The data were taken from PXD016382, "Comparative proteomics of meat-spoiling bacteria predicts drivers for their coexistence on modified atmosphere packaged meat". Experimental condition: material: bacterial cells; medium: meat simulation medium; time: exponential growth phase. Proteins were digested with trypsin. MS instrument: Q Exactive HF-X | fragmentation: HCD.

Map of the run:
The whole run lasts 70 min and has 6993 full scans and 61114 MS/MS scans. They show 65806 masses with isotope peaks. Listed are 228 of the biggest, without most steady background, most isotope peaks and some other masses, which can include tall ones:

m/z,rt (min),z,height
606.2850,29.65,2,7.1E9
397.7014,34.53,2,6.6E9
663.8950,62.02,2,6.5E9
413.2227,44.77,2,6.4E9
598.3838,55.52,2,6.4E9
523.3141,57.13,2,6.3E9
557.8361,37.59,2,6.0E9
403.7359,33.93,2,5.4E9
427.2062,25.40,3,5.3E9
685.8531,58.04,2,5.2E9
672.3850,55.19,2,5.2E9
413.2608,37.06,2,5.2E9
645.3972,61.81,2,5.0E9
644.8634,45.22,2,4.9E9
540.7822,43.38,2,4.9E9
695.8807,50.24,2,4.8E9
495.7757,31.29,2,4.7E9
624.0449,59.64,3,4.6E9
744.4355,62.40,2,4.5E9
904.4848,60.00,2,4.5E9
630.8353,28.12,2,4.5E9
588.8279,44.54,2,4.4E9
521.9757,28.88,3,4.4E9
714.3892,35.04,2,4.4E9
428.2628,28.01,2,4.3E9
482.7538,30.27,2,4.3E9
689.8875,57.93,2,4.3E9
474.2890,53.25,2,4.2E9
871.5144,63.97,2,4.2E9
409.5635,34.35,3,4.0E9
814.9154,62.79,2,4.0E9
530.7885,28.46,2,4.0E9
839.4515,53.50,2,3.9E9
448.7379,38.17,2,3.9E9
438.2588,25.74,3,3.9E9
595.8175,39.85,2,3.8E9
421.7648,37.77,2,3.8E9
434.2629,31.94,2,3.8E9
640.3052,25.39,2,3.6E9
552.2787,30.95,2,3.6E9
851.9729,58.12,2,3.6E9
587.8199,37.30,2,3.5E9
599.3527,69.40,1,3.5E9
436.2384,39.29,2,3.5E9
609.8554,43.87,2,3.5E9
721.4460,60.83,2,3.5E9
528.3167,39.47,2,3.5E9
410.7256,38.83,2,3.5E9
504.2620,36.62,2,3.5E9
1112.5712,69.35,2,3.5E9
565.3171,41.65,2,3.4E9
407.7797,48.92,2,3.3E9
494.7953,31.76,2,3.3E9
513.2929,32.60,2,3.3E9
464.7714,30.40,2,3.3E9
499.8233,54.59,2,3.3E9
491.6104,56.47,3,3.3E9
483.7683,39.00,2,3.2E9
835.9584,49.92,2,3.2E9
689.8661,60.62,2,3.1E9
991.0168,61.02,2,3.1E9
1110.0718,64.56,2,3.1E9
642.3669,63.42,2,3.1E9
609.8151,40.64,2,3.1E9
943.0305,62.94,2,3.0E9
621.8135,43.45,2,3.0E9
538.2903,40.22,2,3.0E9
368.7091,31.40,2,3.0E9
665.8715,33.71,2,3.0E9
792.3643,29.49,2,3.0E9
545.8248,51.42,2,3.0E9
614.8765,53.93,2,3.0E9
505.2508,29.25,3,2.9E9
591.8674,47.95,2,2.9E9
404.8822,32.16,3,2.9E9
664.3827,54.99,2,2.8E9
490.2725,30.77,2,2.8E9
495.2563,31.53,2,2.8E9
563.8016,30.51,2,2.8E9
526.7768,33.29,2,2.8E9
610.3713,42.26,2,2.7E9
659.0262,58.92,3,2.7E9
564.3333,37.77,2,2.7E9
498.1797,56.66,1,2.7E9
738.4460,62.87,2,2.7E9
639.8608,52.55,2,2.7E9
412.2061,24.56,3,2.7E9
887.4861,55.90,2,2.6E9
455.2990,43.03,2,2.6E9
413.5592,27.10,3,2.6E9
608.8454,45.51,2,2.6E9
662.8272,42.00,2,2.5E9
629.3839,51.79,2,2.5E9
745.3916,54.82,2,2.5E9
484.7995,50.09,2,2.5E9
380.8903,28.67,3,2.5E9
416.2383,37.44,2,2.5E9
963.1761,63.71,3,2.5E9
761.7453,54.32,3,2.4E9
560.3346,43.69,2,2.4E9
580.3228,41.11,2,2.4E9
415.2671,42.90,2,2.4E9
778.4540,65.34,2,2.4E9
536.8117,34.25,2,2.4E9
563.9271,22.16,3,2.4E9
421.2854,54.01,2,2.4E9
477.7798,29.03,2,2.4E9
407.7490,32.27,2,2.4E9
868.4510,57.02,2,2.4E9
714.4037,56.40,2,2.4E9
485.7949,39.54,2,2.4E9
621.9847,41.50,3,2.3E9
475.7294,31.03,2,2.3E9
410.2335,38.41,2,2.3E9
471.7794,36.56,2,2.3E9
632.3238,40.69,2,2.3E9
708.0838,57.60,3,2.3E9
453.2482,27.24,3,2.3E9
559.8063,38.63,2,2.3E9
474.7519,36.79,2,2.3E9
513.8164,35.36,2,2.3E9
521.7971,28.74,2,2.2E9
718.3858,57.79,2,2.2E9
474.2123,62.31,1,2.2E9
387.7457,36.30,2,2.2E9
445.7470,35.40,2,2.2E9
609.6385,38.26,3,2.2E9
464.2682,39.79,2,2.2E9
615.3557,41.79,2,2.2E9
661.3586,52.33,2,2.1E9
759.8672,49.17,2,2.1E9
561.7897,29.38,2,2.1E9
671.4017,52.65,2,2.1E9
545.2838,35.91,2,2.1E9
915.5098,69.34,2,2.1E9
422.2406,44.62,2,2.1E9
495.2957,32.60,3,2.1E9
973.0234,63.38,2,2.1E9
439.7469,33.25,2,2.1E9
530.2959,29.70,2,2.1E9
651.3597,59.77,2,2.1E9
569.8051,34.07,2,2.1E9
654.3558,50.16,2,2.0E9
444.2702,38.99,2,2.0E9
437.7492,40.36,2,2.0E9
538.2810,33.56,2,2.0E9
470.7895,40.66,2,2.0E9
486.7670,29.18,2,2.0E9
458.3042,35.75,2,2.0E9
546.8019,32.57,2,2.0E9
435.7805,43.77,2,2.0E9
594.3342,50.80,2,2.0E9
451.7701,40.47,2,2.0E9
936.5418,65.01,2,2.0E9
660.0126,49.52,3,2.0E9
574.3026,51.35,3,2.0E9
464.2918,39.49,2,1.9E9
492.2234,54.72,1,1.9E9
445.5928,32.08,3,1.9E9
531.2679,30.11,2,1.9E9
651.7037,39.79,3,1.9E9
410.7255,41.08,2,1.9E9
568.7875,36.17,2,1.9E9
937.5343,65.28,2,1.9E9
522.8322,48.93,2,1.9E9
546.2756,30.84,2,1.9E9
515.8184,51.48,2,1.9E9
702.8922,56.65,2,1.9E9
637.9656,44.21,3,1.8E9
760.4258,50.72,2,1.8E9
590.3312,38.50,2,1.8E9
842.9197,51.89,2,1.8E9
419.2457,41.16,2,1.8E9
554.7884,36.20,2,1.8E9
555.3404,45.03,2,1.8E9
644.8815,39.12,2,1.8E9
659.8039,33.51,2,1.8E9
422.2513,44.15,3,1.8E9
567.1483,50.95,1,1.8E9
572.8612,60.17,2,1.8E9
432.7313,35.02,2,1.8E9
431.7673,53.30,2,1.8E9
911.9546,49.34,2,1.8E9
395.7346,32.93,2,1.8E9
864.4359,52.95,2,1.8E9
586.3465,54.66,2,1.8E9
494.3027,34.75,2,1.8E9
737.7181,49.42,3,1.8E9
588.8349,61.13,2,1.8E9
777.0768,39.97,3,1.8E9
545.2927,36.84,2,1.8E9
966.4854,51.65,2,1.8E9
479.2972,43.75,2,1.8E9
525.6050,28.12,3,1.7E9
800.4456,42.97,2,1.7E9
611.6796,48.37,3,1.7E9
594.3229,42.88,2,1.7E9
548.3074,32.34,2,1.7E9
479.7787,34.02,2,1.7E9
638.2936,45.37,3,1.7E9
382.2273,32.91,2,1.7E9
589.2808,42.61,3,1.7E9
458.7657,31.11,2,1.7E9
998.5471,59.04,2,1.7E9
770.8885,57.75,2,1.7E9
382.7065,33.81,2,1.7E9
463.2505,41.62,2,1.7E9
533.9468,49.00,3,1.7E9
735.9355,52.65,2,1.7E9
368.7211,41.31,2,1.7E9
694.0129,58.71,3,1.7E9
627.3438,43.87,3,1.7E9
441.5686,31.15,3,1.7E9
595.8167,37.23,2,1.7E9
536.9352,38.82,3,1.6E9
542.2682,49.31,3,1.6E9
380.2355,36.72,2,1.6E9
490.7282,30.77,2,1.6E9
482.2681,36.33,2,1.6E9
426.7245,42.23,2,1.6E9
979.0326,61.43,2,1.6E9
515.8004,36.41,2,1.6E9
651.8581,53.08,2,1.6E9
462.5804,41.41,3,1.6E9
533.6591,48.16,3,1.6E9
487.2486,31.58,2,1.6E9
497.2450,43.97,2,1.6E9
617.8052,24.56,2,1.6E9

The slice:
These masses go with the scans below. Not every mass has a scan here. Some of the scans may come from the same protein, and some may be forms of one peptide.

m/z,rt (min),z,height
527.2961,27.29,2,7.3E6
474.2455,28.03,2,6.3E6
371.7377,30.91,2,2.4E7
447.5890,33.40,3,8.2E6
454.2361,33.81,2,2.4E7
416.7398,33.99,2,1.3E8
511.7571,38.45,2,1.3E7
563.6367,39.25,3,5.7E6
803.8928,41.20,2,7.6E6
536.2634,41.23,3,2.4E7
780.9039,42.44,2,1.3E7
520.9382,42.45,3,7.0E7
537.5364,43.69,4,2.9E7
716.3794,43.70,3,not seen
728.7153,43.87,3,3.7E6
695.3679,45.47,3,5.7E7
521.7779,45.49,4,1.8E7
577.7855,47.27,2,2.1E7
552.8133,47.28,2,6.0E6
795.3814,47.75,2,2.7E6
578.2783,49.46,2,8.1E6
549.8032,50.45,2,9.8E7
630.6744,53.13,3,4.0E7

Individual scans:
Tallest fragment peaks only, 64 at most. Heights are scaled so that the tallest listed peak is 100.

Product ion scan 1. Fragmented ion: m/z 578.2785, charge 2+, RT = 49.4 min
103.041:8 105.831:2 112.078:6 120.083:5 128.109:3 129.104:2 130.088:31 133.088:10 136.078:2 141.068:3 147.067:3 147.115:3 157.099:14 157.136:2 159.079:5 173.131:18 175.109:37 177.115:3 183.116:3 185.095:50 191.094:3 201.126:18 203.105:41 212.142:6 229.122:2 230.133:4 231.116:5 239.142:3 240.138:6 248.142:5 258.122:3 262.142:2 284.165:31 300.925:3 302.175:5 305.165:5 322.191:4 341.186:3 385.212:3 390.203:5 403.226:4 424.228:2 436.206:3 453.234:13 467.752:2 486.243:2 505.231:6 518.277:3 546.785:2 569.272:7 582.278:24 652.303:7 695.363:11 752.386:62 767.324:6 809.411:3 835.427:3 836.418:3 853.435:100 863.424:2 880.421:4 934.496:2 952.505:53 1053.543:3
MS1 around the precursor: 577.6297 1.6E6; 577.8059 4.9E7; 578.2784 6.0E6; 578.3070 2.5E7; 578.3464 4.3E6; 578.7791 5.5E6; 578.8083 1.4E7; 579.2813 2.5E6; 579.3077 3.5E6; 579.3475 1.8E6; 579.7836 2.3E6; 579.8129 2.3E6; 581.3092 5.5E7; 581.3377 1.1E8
Ion assignments:
y1+ +K: 147.115
y2+ +D: 262.142
y4+ +GA: 390.203
y5+ +N[Deamidated]: 505.231
y6+ +F: 652.303
y7+ +D: 767.324
y8+ +L: 880.421
y1-H2O+: 129.104
y1-NH3+: 130.088
b4-H2O+: 486.243
a2+: 248.142
precursor-H2O++: 569.272
immonium F: 120.083
Candidate: QFLDFN[Deamidated]GADK, 90%
From: DUF1269 domain-containing protein (CKN69_02115, A0A2R8A2K2)

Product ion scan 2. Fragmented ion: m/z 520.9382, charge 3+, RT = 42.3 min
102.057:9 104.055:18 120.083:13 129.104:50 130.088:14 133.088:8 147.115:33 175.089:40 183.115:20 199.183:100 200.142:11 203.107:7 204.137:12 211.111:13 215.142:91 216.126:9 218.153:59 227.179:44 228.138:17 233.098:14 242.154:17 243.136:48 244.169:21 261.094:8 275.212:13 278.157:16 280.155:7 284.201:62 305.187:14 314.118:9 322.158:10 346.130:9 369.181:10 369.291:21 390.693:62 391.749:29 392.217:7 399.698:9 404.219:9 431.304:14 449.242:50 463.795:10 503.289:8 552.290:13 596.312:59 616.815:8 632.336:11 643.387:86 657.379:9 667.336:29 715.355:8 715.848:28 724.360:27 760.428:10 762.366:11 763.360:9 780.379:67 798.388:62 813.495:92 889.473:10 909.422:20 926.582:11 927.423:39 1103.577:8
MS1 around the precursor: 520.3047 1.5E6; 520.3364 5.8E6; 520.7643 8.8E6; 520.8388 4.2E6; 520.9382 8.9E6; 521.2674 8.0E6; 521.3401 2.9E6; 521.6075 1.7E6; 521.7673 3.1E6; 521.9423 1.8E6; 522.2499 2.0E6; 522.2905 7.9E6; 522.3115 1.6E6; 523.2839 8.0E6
Ion assignments:
y1+ +K: 147.115
y2+ +A: 218.153
y4+ +AD: 404.219
y5+ +V: 503.289
y6+ +E: 632.336
y7+ +K: 760.428
y8+ +E: 889.473
y10+ +DV: 1103.577
y10++: 552.290
y11++ +E: 616.815
y12++ +T: 667.336
y13++ +N: 724.360
b2+ +LN: 228.138
y1-H2O+: 129.104
y1-NH3+: 130.088
y13-H2O++: 715.355
y13-NH3++: 715.848
b2-NH3+: 211.111
a2+: 200.142
int TED: 346.130
immonium E: 102.057
Candidate: LNTEDVEKEVADAK, 99%
From: DUF1269 domain-containing protein (CKN69_02115, A0A2R8A2K2)
Another precursor seems to contribute: LLGLPDGVKK, 2+, precursor 520.34. Ions: b2+ 227.179, y2+ 275.212, b3+ 284.201, y4+ 431.304, y6+ 643.387, y8+ 813.495, y9+ 926.582

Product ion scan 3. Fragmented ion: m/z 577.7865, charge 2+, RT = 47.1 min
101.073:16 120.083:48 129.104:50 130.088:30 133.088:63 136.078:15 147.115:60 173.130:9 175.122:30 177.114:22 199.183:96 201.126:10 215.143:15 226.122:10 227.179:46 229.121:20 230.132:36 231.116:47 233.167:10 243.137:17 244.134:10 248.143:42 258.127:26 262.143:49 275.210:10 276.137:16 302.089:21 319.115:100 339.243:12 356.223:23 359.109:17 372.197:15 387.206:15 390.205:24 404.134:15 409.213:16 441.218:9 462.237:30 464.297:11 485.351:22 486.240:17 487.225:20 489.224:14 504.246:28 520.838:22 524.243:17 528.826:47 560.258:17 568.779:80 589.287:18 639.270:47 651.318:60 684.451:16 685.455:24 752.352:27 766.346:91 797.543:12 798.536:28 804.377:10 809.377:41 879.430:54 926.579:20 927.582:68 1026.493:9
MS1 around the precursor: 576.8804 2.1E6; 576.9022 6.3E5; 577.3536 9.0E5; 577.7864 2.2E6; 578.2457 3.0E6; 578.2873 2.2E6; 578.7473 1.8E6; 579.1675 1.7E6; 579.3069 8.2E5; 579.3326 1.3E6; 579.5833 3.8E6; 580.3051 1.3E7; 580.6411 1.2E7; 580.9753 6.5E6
Compared with scan 1, the neutral mass is about 0.98 Da lighter. Recurring here: that scan's y1+, y2+ and y4+. Shifted by that mass: scan 1's y7+ to 766.346, y8+ to 879.430.
Ion assignments:
y1+ +K: 147.115
y2+ +D: 262.143
y4+ +GA: 390.205
y7+ +DFN: 766.346
y8+ +L: 879.430
y9+ +F: 1026.493
b2+ +QF: 276.137
b4+ +LD: 504.246
b5+ +F: 651.318
y1-H2O+: 129.104
y1-NH3+: 130.088
y2-H2O+: 244.134
b2-H2O+: 258.127
b3-NH3+: 372.197
b4-H2O+: 486.240
b4-NH3+: 487.225
b7-H2O+: 804.377
a1+: 101.073
a2+: 248.143
precursor-H2O++: 568.779
immonium F: 120.083
Candidate: QFLDFNGADK, 99%
From: DUF1269 domain-containing protein (CKN69_02115, A0A2R8A2K2)

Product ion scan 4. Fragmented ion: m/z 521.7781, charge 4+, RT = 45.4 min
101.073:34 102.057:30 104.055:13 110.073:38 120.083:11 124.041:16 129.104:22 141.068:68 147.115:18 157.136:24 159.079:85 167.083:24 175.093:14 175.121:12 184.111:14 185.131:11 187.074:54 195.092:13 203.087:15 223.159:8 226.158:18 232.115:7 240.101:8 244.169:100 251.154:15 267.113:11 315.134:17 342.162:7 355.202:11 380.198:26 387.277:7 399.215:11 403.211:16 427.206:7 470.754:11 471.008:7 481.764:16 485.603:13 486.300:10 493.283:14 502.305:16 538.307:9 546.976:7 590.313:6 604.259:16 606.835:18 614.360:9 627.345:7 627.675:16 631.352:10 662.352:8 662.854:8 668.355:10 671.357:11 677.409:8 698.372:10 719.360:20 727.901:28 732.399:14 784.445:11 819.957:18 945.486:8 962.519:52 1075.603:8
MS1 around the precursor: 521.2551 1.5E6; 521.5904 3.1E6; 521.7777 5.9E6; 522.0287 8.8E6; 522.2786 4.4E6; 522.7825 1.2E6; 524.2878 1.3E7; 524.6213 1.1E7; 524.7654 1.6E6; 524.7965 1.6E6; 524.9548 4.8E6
Ion assignments:
y1+ +K: 147.115
y2+ +P: 244.169
y4+ +LE: 486.300
y5+ +Q: 614.360
y8+ +PNH: 962.519
y8++: 481.764
y9+ +L: 1075.603
y9++: 538.307
y10++ +H: 606.835
y11++ +E: 671.357
y12++ +L: 727.901
y12+++: 485.603
y13++ +I: 784.445
y14++ +A: 819.957
y14+++: 546.976
b2+ +GE: 187.074
b3+ +Q: 315.134
y1-H2O+: 129.104
y2-H2O+: 226.158
y3-H2O+: 355.202
y8-NH3+: 945.486
y11-H2O++: 662.352
a2+: 159.079
int AI-CO: 157.136
int MA-CO: 175.093
int AI: 185.131
int MA: 203.087
int HL-CO: 223.159
int HL: 251.154
int EH: 267.113
int LEH: 380.198
int ILEH: 493.283
int PNHQL: 590.313
int PNHQLE: 719.360
immonium Q: 101.073
immonium E: 102.057
immonium M: 104.055
immonium H: 110.073
y11-H2O++ isotope: 662.854
Candidate: GEQMAILEHLPNHQLEPK, 99%
From: DUF1269 domain-containing protein (CKN69_02115, A0A2R8A2K2)
Another precursor seems to contribute: GHFFDPETEDVIR, 3+, precursor 521.25. Ions: y1+ 175.121, b2+ 195.092, b3+ 342.162, y3+ 387.277, y4+ 502.305, b5+ 604.259, y5+ 631.352, y6+ 732.399

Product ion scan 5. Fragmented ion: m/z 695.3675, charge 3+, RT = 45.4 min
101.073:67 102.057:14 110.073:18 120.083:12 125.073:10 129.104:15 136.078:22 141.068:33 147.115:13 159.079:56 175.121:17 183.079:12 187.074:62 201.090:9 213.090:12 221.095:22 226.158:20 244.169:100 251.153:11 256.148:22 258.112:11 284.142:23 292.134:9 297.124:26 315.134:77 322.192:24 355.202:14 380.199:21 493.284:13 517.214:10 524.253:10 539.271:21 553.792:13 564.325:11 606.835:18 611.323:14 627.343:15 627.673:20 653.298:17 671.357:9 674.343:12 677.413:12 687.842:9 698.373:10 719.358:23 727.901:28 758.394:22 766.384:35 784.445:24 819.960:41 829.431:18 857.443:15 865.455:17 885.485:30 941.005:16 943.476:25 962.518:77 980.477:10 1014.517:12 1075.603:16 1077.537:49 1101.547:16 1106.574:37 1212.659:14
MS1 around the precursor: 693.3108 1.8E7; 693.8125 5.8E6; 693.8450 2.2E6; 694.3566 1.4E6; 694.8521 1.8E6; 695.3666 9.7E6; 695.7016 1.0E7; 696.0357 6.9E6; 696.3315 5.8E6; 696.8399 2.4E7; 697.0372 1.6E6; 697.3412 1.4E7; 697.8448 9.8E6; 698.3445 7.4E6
The same neutral mass as scan 4, at another charge and at about the same time. The peaks in common include that scan's y2+, y8+, y9+, y10++, y11++, y12++, y13++ and y14++.
Ion assignments:
y1+ +K: 147.115
y2+ +P: 244.169
y8+: 962.518
y9+ +L: 1075.603
y10+ +H: 1212.659
y10++: 606.835
y11++ +E: 671.357
y12++ +L: 727.901
y13++ +I: 784.445
y14++ +A: 819.960
y15++ +M: 885.485
b2+ +GE: 187.074
b3+ +Q: 315.134
b5+ +MA: 517.214
y1-H2O+: 129.104
y2-H2O+: 226.158
y3-H2O+: 355.202
y16-NH3++: 941.005
b3-H2O+: 297.124
a2+: 159.079
int HL: 251.153
int EQ: 258.112
int LEH: 380.199
int ILEH: 493.284
int PNHQLE: 719.358
immonium Q: 101.073
immonium E: 102.057
immonium H: 110.073
Candidate: GEQMAILEHLPNHQLEPK, 99%
From: DUF1269 domain-containing protein (CKN69_02115, A0A2R8A2K2)

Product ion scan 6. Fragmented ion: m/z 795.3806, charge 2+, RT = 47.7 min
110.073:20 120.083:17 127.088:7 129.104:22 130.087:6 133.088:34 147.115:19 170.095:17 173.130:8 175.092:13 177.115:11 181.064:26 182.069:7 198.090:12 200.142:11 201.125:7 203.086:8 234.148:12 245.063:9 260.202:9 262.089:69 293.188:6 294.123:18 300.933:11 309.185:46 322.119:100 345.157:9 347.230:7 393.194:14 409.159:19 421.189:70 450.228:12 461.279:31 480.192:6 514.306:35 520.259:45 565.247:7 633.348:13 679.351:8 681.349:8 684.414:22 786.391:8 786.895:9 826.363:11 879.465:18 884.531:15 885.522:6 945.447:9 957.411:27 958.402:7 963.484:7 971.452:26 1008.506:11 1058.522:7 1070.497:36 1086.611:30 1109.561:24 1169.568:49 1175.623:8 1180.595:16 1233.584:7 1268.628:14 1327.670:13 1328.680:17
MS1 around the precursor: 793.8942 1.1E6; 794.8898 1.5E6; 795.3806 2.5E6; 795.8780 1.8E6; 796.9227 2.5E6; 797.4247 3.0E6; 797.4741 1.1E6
Ion assignments:
y1+ +K: 147.115
y2+ +S: 234.148
y4+ +SE: 450.228
y7+ +NFD: 826.363
y8+ +M: 957.411
y9+ +I: 1070.497
y10+ +V: 1169.568
y11+ +V: 1268.628
b3+ +SN[Ammonia-loss]H: 322.119
b4+ +V: 421.189
b5+ +V: 520.259
b6+ +I: 633.348
y1-H2O+: 129.104
y1-NH3+: 130.087
a3+: 294.123
a4+: 393.194
immonium H: 110.073
immonium F: 120.083
Candidate: SN[Ammonia-loss]HVVIMNFDSESK, 70%
From: DUF1269 domain-containing protein (CKN69_02115, A0A2R8A2K2), if the peptide is right

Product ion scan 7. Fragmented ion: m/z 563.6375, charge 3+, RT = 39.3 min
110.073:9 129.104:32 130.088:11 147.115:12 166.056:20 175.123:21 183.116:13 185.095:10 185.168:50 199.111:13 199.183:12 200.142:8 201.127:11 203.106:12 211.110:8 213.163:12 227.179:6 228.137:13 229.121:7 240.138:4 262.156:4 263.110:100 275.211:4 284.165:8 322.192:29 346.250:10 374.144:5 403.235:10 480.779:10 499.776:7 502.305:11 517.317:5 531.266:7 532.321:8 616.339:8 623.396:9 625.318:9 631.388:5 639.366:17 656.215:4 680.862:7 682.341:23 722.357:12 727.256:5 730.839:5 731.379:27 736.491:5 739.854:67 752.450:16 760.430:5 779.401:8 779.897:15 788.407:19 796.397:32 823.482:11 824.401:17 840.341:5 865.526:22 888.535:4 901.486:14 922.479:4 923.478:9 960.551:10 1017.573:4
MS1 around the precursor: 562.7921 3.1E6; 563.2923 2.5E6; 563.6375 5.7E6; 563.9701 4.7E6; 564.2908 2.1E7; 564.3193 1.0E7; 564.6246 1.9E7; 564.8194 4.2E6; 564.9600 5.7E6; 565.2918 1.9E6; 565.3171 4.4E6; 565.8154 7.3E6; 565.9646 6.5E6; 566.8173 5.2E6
Relative to scan 2, the neutral mass is about 128.10 Da heavier. The peaks in common include that scan's b2+ and y1+. Moved by the same mass: scan 2's y2+ to 346.250 (y3+ here), y4+ to 532.321 (y5+ here), y5+ to 631.388 (y6+ here), y6+ to 760.430 (y7+ here), y7+ to 888.535 (y8+ here).
Ion assignments:
y1+ +K: 147.115
y2+ +K: 275.211
y3+ +A: 346.250
y5+ +AD: 532.321
y6+ +V: 631.388
y7+ +E: 760.430
y8+ +K: 888.535
y9+ +E: 1017.573
y11++ +DV: 616.339
y12++ +E: 680.862
y13++ +T: 731.379
y14++ +N: 788.407
b2+ +LN: 228.137
y1-H2O+: 129.104
y1-NH3+: 130.088
y14-H2O++: 779.401
y14-NH3++: 779.897
b2-NH3+: 211.110
a2+: 200.142
Candidate: LNTEDVEKEVADAKK, 99%
From: DUF1269 domain-containing protein (CKN69_02115, A0A2R8A2K2)
Another precursor seems to contribute: VLDNC[Carbamidomethyl]EHALHVLDR, 3+, precursor 564.29. Ions: y1+ 175.123, b2+ 213.163, y3+ 403.235, y4+ 502.305, y5+ 639.366, y6+ 752.450, y8+ 960.551

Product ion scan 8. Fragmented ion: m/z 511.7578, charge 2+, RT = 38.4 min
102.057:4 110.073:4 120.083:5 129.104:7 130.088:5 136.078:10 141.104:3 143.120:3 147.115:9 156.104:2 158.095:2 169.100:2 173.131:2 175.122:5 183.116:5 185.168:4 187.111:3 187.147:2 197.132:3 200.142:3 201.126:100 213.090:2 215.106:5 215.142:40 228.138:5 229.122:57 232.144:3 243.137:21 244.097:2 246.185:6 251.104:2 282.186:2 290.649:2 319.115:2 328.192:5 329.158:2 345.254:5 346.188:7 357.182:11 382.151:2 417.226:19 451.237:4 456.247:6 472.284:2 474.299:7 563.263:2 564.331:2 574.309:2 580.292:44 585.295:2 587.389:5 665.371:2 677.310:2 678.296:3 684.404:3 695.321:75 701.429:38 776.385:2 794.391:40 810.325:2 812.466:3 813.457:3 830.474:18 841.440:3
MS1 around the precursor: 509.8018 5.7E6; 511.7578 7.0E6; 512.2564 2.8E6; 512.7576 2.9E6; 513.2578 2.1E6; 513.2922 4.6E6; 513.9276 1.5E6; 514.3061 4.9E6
Ion assignments:
y1+ +R: 175.122
y2+ +G: 232.144
y3+ +N: 346.188
y4+ +A: 417.226
y5+ +Y: 580.292
y5++: 290.649
y6+ +D: 695.321
y7+ +V: 794.391
b2+ +DL: 229.122
b3+ +V: 328.192
y1-NH3+: 158.095
y3-NH3+: 329.158
y5-NH3+: 563.263
y6-NH3+: 678.296
y7-H2O+: 776.385
a2+: 201.126
int VD-CO: 187.111
int VD: 215.106
immonium Y: 136.078
Candidate: DLVDYANGR, 99%
From: PF03932 family protein CutC (cutC, A0A5F0ME39)

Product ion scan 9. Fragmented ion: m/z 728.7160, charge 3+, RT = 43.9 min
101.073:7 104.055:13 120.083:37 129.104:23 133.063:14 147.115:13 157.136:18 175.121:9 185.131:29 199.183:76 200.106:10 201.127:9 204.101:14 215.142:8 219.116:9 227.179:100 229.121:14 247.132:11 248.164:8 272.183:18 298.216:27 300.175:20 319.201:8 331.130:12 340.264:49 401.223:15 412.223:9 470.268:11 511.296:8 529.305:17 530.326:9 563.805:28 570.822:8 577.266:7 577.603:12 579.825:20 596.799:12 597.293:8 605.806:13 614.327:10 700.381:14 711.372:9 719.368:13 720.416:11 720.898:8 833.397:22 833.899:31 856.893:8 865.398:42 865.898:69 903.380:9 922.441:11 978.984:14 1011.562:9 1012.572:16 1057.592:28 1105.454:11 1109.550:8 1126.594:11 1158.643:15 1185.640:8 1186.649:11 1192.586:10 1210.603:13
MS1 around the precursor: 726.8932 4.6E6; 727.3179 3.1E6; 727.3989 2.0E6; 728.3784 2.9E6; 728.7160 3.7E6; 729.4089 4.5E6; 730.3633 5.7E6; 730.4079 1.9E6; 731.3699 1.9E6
Ion assignments:
y1+ +K: 147.115
y2+ +T: 248.164
y3+ +A: 319.201
y16++: 865.398
b2+ +II: 227.179
b3+ +I: 340.264
y1-H2O+: 129.104
y16-CH4SO++: 833.397
a2+: 199.183
immonium Q: 101.073
immonium M: 104.055
y16-CH4SO++ isotope: 833.899
y16++ isotope: 865.898
Candidate: IIILPGGGVHQDNC[Carbamidomethyl]EM[Oxidation]IATK picked at isotope +2, 65%; else IIILPGGGVHQDN[Deamidated]C[Carbamidomethyl]EM[Oxidation]IATK picked at isotope +1, 10%; else IIILP[Oxidation]GGGVHQDNC[Carbamidomethyl]EMIATK picked at isotope +2, 5%
From: PF03932 family protein CutC (cutC, A0A5F0ME39), if the peptide is right

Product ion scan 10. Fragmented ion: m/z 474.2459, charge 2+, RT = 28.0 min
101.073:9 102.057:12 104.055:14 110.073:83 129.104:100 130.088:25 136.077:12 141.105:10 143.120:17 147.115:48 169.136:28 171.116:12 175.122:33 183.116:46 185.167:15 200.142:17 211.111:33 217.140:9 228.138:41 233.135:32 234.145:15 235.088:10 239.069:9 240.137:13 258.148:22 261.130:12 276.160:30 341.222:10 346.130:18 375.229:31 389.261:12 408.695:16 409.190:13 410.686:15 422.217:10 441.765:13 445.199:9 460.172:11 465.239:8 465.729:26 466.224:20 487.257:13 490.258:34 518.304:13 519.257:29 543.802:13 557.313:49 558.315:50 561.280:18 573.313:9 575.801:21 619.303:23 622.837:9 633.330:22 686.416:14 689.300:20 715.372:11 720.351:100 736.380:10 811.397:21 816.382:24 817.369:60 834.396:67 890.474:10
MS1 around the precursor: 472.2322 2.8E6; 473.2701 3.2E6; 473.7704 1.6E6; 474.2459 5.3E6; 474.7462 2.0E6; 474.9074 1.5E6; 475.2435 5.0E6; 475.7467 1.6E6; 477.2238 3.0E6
Compared with scan 2, this peptide measures about 613.32 Da lighter. Recurring here: that scan's b2+ and y1+. Shifted by that mass: scan 2's y8+ to 276.160 (y2+ here), y10+ to 490.258 (y4+ here).
Ion assignments:
y1+ +K: 147.115
y2+ +E: 276.160
y3+ +V: 375.229
y4+ +D: 490.258
y5+ +E: 619.303
y6+ +T: 720.351
y7+ +N: 834.396
b2+ +LN: 228.138
y1-H2O+: 129.104
y1-NH3+: 130.088
y2-H2O+: 258.148
y7-H2O+: 816.382
y7-NH3+: 817.369
y7-H2O++: 408.695
y7-NH3++: 409.190
b2-NH3+: 211.111
a2+: 200.142
precursor-H2O++: 465.239
precursor-NH3++: 465.729
int TED: 346.130
int TEDV: 445.199
int NTED: 460.172
immonium E: 102.057
Candidate: LNTEDVEK, 99%
From: DUF1269 domain-containing protein (CKN69_02115, A0A2R8A2K2)

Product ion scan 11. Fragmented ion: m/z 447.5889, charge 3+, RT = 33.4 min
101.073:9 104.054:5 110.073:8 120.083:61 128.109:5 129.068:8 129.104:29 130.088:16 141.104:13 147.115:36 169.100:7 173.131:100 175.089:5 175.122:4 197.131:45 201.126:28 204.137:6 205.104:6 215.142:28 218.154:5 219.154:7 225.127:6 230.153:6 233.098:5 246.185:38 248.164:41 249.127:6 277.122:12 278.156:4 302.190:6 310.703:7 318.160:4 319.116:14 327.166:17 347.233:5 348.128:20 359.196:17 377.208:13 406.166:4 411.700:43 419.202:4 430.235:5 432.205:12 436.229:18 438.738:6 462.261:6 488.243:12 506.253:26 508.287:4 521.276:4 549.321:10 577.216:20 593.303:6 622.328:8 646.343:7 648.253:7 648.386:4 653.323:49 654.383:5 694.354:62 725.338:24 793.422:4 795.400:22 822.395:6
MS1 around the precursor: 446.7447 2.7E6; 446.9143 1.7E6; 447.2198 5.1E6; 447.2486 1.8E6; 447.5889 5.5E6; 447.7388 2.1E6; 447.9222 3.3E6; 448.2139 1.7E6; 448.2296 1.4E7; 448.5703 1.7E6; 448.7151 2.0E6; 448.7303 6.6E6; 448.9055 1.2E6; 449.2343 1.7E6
Ion assignments: nothing assigned
Candidate: no confident match

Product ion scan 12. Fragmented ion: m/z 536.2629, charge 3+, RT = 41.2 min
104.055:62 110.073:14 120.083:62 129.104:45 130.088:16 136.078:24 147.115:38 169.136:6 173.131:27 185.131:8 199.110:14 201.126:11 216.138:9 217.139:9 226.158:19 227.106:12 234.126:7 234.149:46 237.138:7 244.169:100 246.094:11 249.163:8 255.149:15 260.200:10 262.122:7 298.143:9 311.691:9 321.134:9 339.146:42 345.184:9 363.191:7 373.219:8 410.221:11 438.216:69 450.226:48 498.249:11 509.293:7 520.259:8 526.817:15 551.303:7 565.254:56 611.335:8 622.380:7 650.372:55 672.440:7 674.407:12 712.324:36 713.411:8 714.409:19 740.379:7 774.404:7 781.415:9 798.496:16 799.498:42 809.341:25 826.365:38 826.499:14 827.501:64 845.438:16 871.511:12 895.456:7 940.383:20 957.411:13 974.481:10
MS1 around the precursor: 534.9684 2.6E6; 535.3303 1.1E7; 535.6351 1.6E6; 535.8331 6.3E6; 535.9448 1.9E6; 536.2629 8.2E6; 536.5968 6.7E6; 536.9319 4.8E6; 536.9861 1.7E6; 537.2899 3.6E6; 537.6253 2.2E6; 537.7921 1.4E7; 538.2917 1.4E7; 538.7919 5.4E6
Ion assignments:
y1+ +K: 147.115
y2+ +S: 234.149
y3+ +E: 363.191
y4+ +S: 450.226
y5+ +D: 565.254
y6+ +F: 712.324
y7+ +N: 826.365
y8+ +M: 957.411
b3+ +SNH: 339.146
b4+ +V: 438.216
b6+ +VI: 650.372
b7+ +M: 781.415
b8+ +N: 895.456
y1-H2O+: 129.104
y1-NH3+: 130.088
y2-H2O+: 216.138
y3-H2O+: 345.184
y7-NH3+: 809.341
y8-NH3+: 940.383
b3-H2O+: 321.134
b5-NH3+: 520.259
a4+: 410.221
a6+: 622.380
int NF-CO: 234.126
int HV: 237.138
int MN: 246.094
int NF: 262.122
immonium M: 104.055
immonium H: 110.073
immonium F: 120.083
Candidate: SNHVVIMNFDSESK, 99%
From: DUF1269 domain-containing protein (CKN69_02115, A0A2R8A2K2)

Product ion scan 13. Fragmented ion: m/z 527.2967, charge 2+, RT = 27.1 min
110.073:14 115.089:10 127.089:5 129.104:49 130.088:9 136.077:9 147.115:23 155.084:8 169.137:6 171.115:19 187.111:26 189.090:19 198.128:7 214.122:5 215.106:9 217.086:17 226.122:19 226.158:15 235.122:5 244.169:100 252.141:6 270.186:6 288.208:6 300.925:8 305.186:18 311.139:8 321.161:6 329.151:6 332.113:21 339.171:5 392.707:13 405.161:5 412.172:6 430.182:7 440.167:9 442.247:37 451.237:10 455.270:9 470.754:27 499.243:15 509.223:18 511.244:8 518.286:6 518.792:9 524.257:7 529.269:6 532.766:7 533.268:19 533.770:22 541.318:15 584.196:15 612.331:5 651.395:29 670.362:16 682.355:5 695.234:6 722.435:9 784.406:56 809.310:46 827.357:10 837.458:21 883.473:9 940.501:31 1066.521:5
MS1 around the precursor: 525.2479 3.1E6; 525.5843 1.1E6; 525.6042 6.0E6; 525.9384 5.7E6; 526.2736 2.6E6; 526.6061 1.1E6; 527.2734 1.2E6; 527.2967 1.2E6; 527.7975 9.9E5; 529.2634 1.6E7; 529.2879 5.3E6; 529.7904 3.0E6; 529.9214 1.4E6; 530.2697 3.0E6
Ion assignments:
y1+ +K: 147.115
y3+ +GT: 305.186
y4+ +H: 442.247
y5+ +V: 541.318
y6+ +E: 670.362
y7+ +N: 784.406
y7++: 392.707
y8+ +V: 883.473
y9+ +G: 940.501
y9++: 470.754
b2+ +LG: 171.115
b3+ +V: 270.186
y1-H2O+: 129.104
y1-NH3+: 130.088
precursor-H2O++: 518.286
immonium H: 110.073
Candidate: LGVNEVHGTK, 99%
From: PF03932 family protein CutC (cutC, A0A5F0ME39)

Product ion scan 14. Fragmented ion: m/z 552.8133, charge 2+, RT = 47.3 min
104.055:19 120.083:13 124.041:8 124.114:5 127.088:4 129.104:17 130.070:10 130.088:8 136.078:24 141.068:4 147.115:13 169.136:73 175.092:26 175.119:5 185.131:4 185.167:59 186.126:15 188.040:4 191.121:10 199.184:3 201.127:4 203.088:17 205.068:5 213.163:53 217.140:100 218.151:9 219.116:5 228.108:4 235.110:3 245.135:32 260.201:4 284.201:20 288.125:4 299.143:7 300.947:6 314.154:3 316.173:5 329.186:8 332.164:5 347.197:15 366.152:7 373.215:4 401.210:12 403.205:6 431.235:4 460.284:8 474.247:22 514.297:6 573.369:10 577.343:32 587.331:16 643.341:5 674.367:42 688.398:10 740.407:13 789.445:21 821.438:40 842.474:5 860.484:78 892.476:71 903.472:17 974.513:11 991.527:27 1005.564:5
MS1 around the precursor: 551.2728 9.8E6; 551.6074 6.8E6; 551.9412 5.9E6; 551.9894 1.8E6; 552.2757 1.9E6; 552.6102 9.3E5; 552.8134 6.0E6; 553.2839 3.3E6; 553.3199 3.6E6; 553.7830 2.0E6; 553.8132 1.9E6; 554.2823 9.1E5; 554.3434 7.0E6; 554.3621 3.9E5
Ion assignments:
y1+ +K: 147.115
y2+ +A: 218.151
y3+ +E: 347.197
y4+ +I: 460.284
y5+ +L: 573.369
y6+ +D: 688.398
y7+ +T: 789.445
y8+ +A: 860.484
y9+ +M: 991.527
b2+ +IM: 245.135
b3+ +A: 316.173
y1-H2O+: 129.104
y1-NH3+: 130.088
y2-NH3+: 201.127
y3-H2O+: 329.186
y8-H2O+: 842.474
b7-H2O+: 740.407
a2+: 217.140
int ATD: 288.125
int ATDL: 401.210
immonium M: 104.055
Candidate: IMATDLIEAK, 90%
From: PF03932 family protein CutC (cutC, A0A5F0ME39)
Another precursor seems to contribute: VLAFSIANNR, 2+, precursor 552.82. Ions: y1+ 175.119, b2+ 213.163, b3+ 284.201, y4+ 474.247, y5+ 587.331, y6+ 674.367, y7+ 821.438, y8+ 892.476, y9+ 1005.564

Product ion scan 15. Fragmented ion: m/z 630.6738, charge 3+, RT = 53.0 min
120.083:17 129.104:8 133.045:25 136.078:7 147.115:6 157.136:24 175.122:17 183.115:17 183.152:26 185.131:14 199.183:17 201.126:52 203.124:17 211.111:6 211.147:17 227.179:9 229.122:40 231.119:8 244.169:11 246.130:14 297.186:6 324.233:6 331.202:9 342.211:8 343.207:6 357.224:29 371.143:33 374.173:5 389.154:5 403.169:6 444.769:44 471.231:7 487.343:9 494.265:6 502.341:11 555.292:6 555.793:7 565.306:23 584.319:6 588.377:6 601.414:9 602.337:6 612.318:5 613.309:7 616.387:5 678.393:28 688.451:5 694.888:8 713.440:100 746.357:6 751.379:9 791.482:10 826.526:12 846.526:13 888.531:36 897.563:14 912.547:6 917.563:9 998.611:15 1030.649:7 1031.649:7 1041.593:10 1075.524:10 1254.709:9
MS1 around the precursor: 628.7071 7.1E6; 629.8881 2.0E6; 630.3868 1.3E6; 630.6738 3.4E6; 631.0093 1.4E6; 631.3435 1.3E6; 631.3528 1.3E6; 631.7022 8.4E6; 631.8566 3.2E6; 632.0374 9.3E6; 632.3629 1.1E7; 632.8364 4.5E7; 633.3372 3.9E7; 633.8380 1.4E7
Ion assignments:
y1+ +R: 175.122
y4+ +AIK: 487.343
y5+ +E: 616.387
y6+ +P: 713.440
y6++: 357.224
y7+ +I: 826.526
y8+ +A: 897.563
y9+ +T: 998.611
y12++ +ENF: 694.888
b2+ +EV: 229.122
b3+ +C[Carbamidomethyl]: 389.154
b2-H2O+: 211.111
b3-H2O+: 371.143
a2+: 201.126
int C[Carbamidomethyl]IE: 403.169
immonium F: 120.083
immonium C(cam): 133.045
Candidate: EVC[Carbamidomethyl]IENFTAIPEAIKR, 99%
From: PF03932 family protein CutC (cutC, A0A5F0ME39)

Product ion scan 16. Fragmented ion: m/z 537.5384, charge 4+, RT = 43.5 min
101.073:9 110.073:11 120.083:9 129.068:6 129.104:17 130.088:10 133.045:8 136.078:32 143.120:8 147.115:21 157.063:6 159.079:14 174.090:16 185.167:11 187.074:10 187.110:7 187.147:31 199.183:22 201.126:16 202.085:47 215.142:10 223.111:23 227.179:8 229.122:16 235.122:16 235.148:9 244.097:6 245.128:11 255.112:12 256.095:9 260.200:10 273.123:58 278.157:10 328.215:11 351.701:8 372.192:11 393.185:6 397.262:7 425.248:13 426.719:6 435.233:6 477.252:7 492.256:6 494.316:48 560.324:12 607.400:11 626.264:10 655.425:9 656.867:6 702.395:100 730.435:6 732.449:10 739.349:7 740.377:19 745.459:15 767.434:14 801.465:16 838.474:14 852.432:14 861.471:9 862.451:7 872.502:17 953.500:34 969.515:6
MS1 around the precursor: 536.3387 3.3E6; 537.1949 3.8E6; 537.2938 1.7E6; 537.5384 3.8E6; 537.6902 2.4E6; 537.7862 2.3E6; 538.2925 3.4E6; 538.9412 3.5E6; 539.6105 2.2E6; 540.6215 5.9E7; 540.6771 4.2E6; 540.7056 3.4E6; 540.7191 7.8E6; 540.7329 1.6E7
Ion assignments:
y1+ +K: 147.115
y2+ +L: 260.200
y3+ +H: 397.262
y4+ +P: 494.316
y5+ +L: 607.400
y6+ +C[Carbamidomethyl]: 767.434
y7+ +A: 838.474
y8+ +D: 953.500
y8++: 477.252
b2+ +IL: 227.179
b9+: 852.432
b9++: 426.719
y1-H2O+: 129.104
y1-NH3+: 130.088
a2+: 199.183
int GGS: 202.085
int GGSA: 273.123
immonium Q: 101.073
immonium H: 110.073
immonium C(cam): 133.045
Candidate: ILTHGGSADQTIDAC[Carbamidomethyl]LPHLK, 99%
From: PF03932 family protein CutC (cutC, A0A5F0ME39)

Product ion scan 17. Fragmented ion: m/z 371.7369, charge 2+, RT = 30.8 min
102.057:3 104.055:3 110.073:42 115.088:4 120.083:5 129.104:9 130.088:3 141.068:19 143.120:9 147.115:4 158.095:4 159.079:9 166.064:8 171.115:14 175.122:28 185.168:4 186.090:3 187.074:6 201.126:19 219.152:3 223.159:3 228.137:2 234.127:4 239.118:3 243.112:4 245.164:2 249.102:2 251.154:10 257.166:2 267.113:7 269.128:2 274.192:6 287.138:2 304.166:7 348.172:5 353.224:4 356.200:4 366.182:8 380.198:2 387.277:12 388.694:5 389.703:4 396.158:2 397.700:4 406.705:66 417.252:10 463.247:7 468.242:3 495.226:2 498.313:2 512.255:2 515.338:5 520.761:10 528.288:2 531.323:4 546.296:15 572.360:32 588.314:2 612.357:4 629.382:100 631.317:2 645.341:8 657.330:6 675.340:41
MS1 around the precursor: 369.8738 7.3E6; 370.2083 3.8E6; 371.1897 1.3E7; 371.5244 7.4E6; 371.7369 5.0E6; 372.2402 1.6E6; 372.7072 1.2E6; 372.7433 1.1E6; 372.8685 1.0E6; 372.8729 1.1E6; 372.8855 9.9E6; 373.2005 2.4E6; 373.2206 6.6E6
Ion assignments:
y1+ +R: 175.122
y2+ +V: 274.192
y3+ +I: 387.277
y4+ +Q: 515.338
y5+ +G: 572.360
y6+ +G: 629.382
b2+ +LG: 171.115
b3+ +G: 228.137
b4+ +Q: 356.200
y1-NH3+: 158.095
y2-NH3+: 257.166
y4-NH3+: 498.313
y6-NH3+: 612.357
a2+: 143.120
int GGQ: 243.112
Candidate: LGGQIVR, 98%
From: DUF1269 domain-containing protein (CKN69_02115, A0A2R8A2K2)

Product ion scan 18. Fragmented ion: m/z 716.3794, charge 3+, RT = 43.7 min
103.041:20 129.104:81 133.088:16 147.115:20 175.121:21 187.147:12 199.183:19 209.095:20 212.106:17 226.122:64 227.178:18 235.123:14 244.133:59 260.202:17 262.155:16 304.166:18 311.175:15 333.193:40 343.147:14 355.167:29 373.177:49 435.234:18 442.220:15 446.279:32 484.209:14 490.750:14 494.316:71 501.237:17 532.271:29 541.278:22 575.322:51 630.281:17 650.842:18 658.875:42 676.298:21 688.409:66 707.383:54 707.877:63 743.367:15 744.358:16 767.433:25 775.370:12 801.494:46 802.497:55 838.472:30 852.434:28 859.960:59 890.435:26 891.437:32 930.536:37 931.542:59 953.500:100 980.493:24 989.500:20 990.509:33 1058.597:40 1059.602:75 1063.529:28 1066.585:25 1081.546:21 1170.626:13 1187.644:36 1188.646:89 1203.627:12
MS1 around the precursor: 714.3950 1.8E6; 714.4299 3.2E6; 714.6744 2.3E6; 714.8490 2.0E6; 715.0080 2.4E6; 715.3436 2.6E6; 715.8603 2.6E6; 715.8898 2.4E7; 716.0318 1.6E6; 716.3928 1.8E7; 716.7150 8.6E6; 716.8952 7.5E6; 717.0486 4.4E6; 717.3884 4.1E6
The same neutral mass as scan 16, in a different charge state and at about the same time. Shared peaks include scan 16's b2+, b9+, y1+, y2+, y4+, y6+, y7+ and y8+.
Ion assignments:
y1+ +K: 147.115
y2+ +L: 260.202
y4+ +PH: 494.316
y6+ +C[Carbamidomethyl]L: 767.433
y7+ +A: 838.472
y8+ +D: 953.500
y9+ +I: 1066.585
b2+ +IL: 227.178
b9+: 852.434
b10+ +Q: 980.493
b10++: 490.750
b11+ +T: 1081.546
b11++: 541.278
y1-H2O+: 129.104
y10-H2O++: 575.322
b11-H2O+: 1063.529
b11-H2O++: 532.271
a2+: 199.183
Candidate: ILTHGGSADQTIDAC[Carbamidomethyl]LPHLK, 99%
From: PF03932 family protein CutC (cutC, A0A5F0ME39)
Another precursor seems to contribute: MPNVVTLQEDER, 2+, precursor 715.86. Ions: y1+ 175.121, y2+ 304.166, b3+ 343.147, b4+ 442.220, y5+ 676.298, y7+ 890.435, y8+ 989.500

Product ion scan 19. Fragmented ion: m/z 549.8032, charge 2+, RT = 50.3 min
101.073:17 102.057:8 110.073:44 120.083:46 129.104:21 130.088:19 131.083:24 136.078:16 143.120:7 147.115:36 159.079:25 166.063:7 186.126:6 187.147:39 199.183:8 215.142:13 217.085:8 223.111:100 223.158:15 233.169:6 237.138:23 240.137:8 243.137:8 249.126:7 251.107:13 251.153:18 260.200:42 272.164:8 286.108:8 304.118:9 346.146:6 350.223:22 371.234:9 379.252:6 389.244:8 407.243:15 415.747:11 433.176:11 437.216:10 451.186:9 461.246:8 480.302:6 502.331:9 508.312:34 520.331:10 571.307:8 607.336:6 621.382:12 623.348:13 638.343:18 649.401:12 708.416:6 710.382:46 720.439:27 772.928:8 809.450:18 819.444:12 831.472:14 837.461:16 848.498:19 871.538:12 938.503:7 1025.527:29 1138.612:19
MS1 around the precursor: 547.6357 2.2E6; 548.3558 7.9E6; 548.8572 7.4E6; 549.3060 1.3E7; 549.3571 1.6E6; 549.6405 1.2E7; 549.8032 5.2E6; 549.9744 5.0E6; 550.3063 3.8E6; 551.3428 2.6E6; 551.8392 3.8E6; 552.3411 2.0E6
Ion assignments:
y1+ +K: 147.115
y2+ +I: 260.200
y3+ +E: 389.244
y4+ +L: 502.331
y5+ +F: 649.401
y6+ +A: 720.439
y7+ +Q: 848.498
b2+ +SY: 251.107
y1-H2O+: 129.104
y1-NH3+: 130.088
y3-H2O+: 371.234
y7-NH3+: 831.472
y7-H2O++: 415.747
b4-NH3+: 433.176
a2+: 223.111
int AFLE: 461.246
immonium Q: 101.073
immonium E: 102.057
immonium F: 120.083
immonium Y: 136.078
Candidate: SYQAFLEIK, 99%
From: DUF1269 domain-containing protein (CKN69_02115, A0A2R8A2K2)
Another precursor seems to contribute: TGLVHISEVSDTFIK, 3+, precursor 549.31. Ions: b2+ 159.079, b3+ 272.164, b6+ 621.382, y5+ 623.348, b7+ 708.416, y6+ 710.382, y7+ 809.450, b8+ 837.461, y9+ 1025.527, y10+ 1138.612

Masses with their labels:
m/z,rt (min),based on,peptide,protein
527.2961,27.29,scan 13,LGVNEVHGTK,cutC
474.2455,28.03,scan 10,LNTEDVEK,DUF1269 domain-containing protein (A0A2R8A2K2)
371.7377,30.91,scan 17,LGGQIVR,DUF1269 domain-containing protein (A0A2R8A2K2)
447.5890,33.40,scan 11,unlabelled,-
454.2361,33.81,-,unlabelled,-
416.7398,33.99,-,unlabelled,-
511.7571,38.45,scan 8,DLVDYANGR,cutC
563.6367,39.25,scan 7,LNTEDVEKEVADAKK,DUF1269 domain-containing protein (A0A2R8A2K2)
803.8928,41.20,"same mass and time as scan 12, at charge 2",SNHVVIMNFDSESK,DUF1269 domain-containing protein (A0A2R8A2K2)
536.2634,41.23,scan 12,SNHVVIMNFDSESK,DUF1269 domain-containing protein (A0A2R8A2K2)
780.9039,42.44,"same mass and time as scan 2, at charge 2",LNTEDVEKEVADAK,DUF1269 domain-containing protein (A0A2R8A2K2)
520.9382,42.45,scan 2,LNTEDVEKEVADAK,DUF1269 domain-containing protein (A0A2R8A2K2)
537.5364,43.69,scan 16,ILTHGGSADQTIDAC[Carbamidomethyl]LPHLK,cutC
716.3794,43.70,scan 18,ILTHGGSADQTIDAC[Carbamidomethyl]LPHLK,cutC
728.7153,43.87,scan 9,IIILPGGGVHQDNC[Carbamidomethyl]EM[Oxidation]IATK picked at isotope +2 (uncertain),"cutC, if the peptide is right"
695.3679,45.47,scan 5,GEQMAILEHLPNHQLEPK,DUF1269 domain-containing protein (A0A2R8A2K2)
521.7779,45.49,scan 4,GEQMAILEHLPNHQLEPK,DUF1269 domain-containing protein (A0A2R8A2K2)
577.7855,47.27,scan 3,QFLDFNGADK,DUF1269 domain-containing protein (A0A2R8A2K2)
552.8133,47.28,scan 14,IMATDLIEAK,cutC
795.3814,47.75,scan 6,SN[Ammonia-loss]HVVIMNFDSESK (uncertain),"DUF1269 domain-containing protein (A0A2R8A2K2), if the peptide is right"
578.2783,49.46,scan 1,QFLDFN[Deamidated]GADK,DUF1269 domain-containing protein (A0A2R8A2K2)
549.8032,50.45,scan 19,SYQAFLEIK,DUF1269 domain-containing protein (A0A2R8A2K2)
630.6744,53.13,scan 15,EVC[Carbamidomethyl]IENFTAIPEAIKR,cutC

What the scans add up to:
- Scans 1, 2, 3, 4, 5, 7, 10, 12, 17 and 19: 8 peptides of DUF1269 domain-containing protein (CKN69_02115, A0A2R8A2K2). These scans cover residues 2-24, 34-61 and 141-162 of its 180 residues. Scan 6 may belong here too.
- Scans 8, 13, 14, 15, 16 and 18: 5 peptides of PF03932 family protein CutC (cutC, A0A5F0ME39). These scans cover residues 5-20, 77-86, 150-178 and 199-208 of its 213 residues. Scan 9 may belong here too.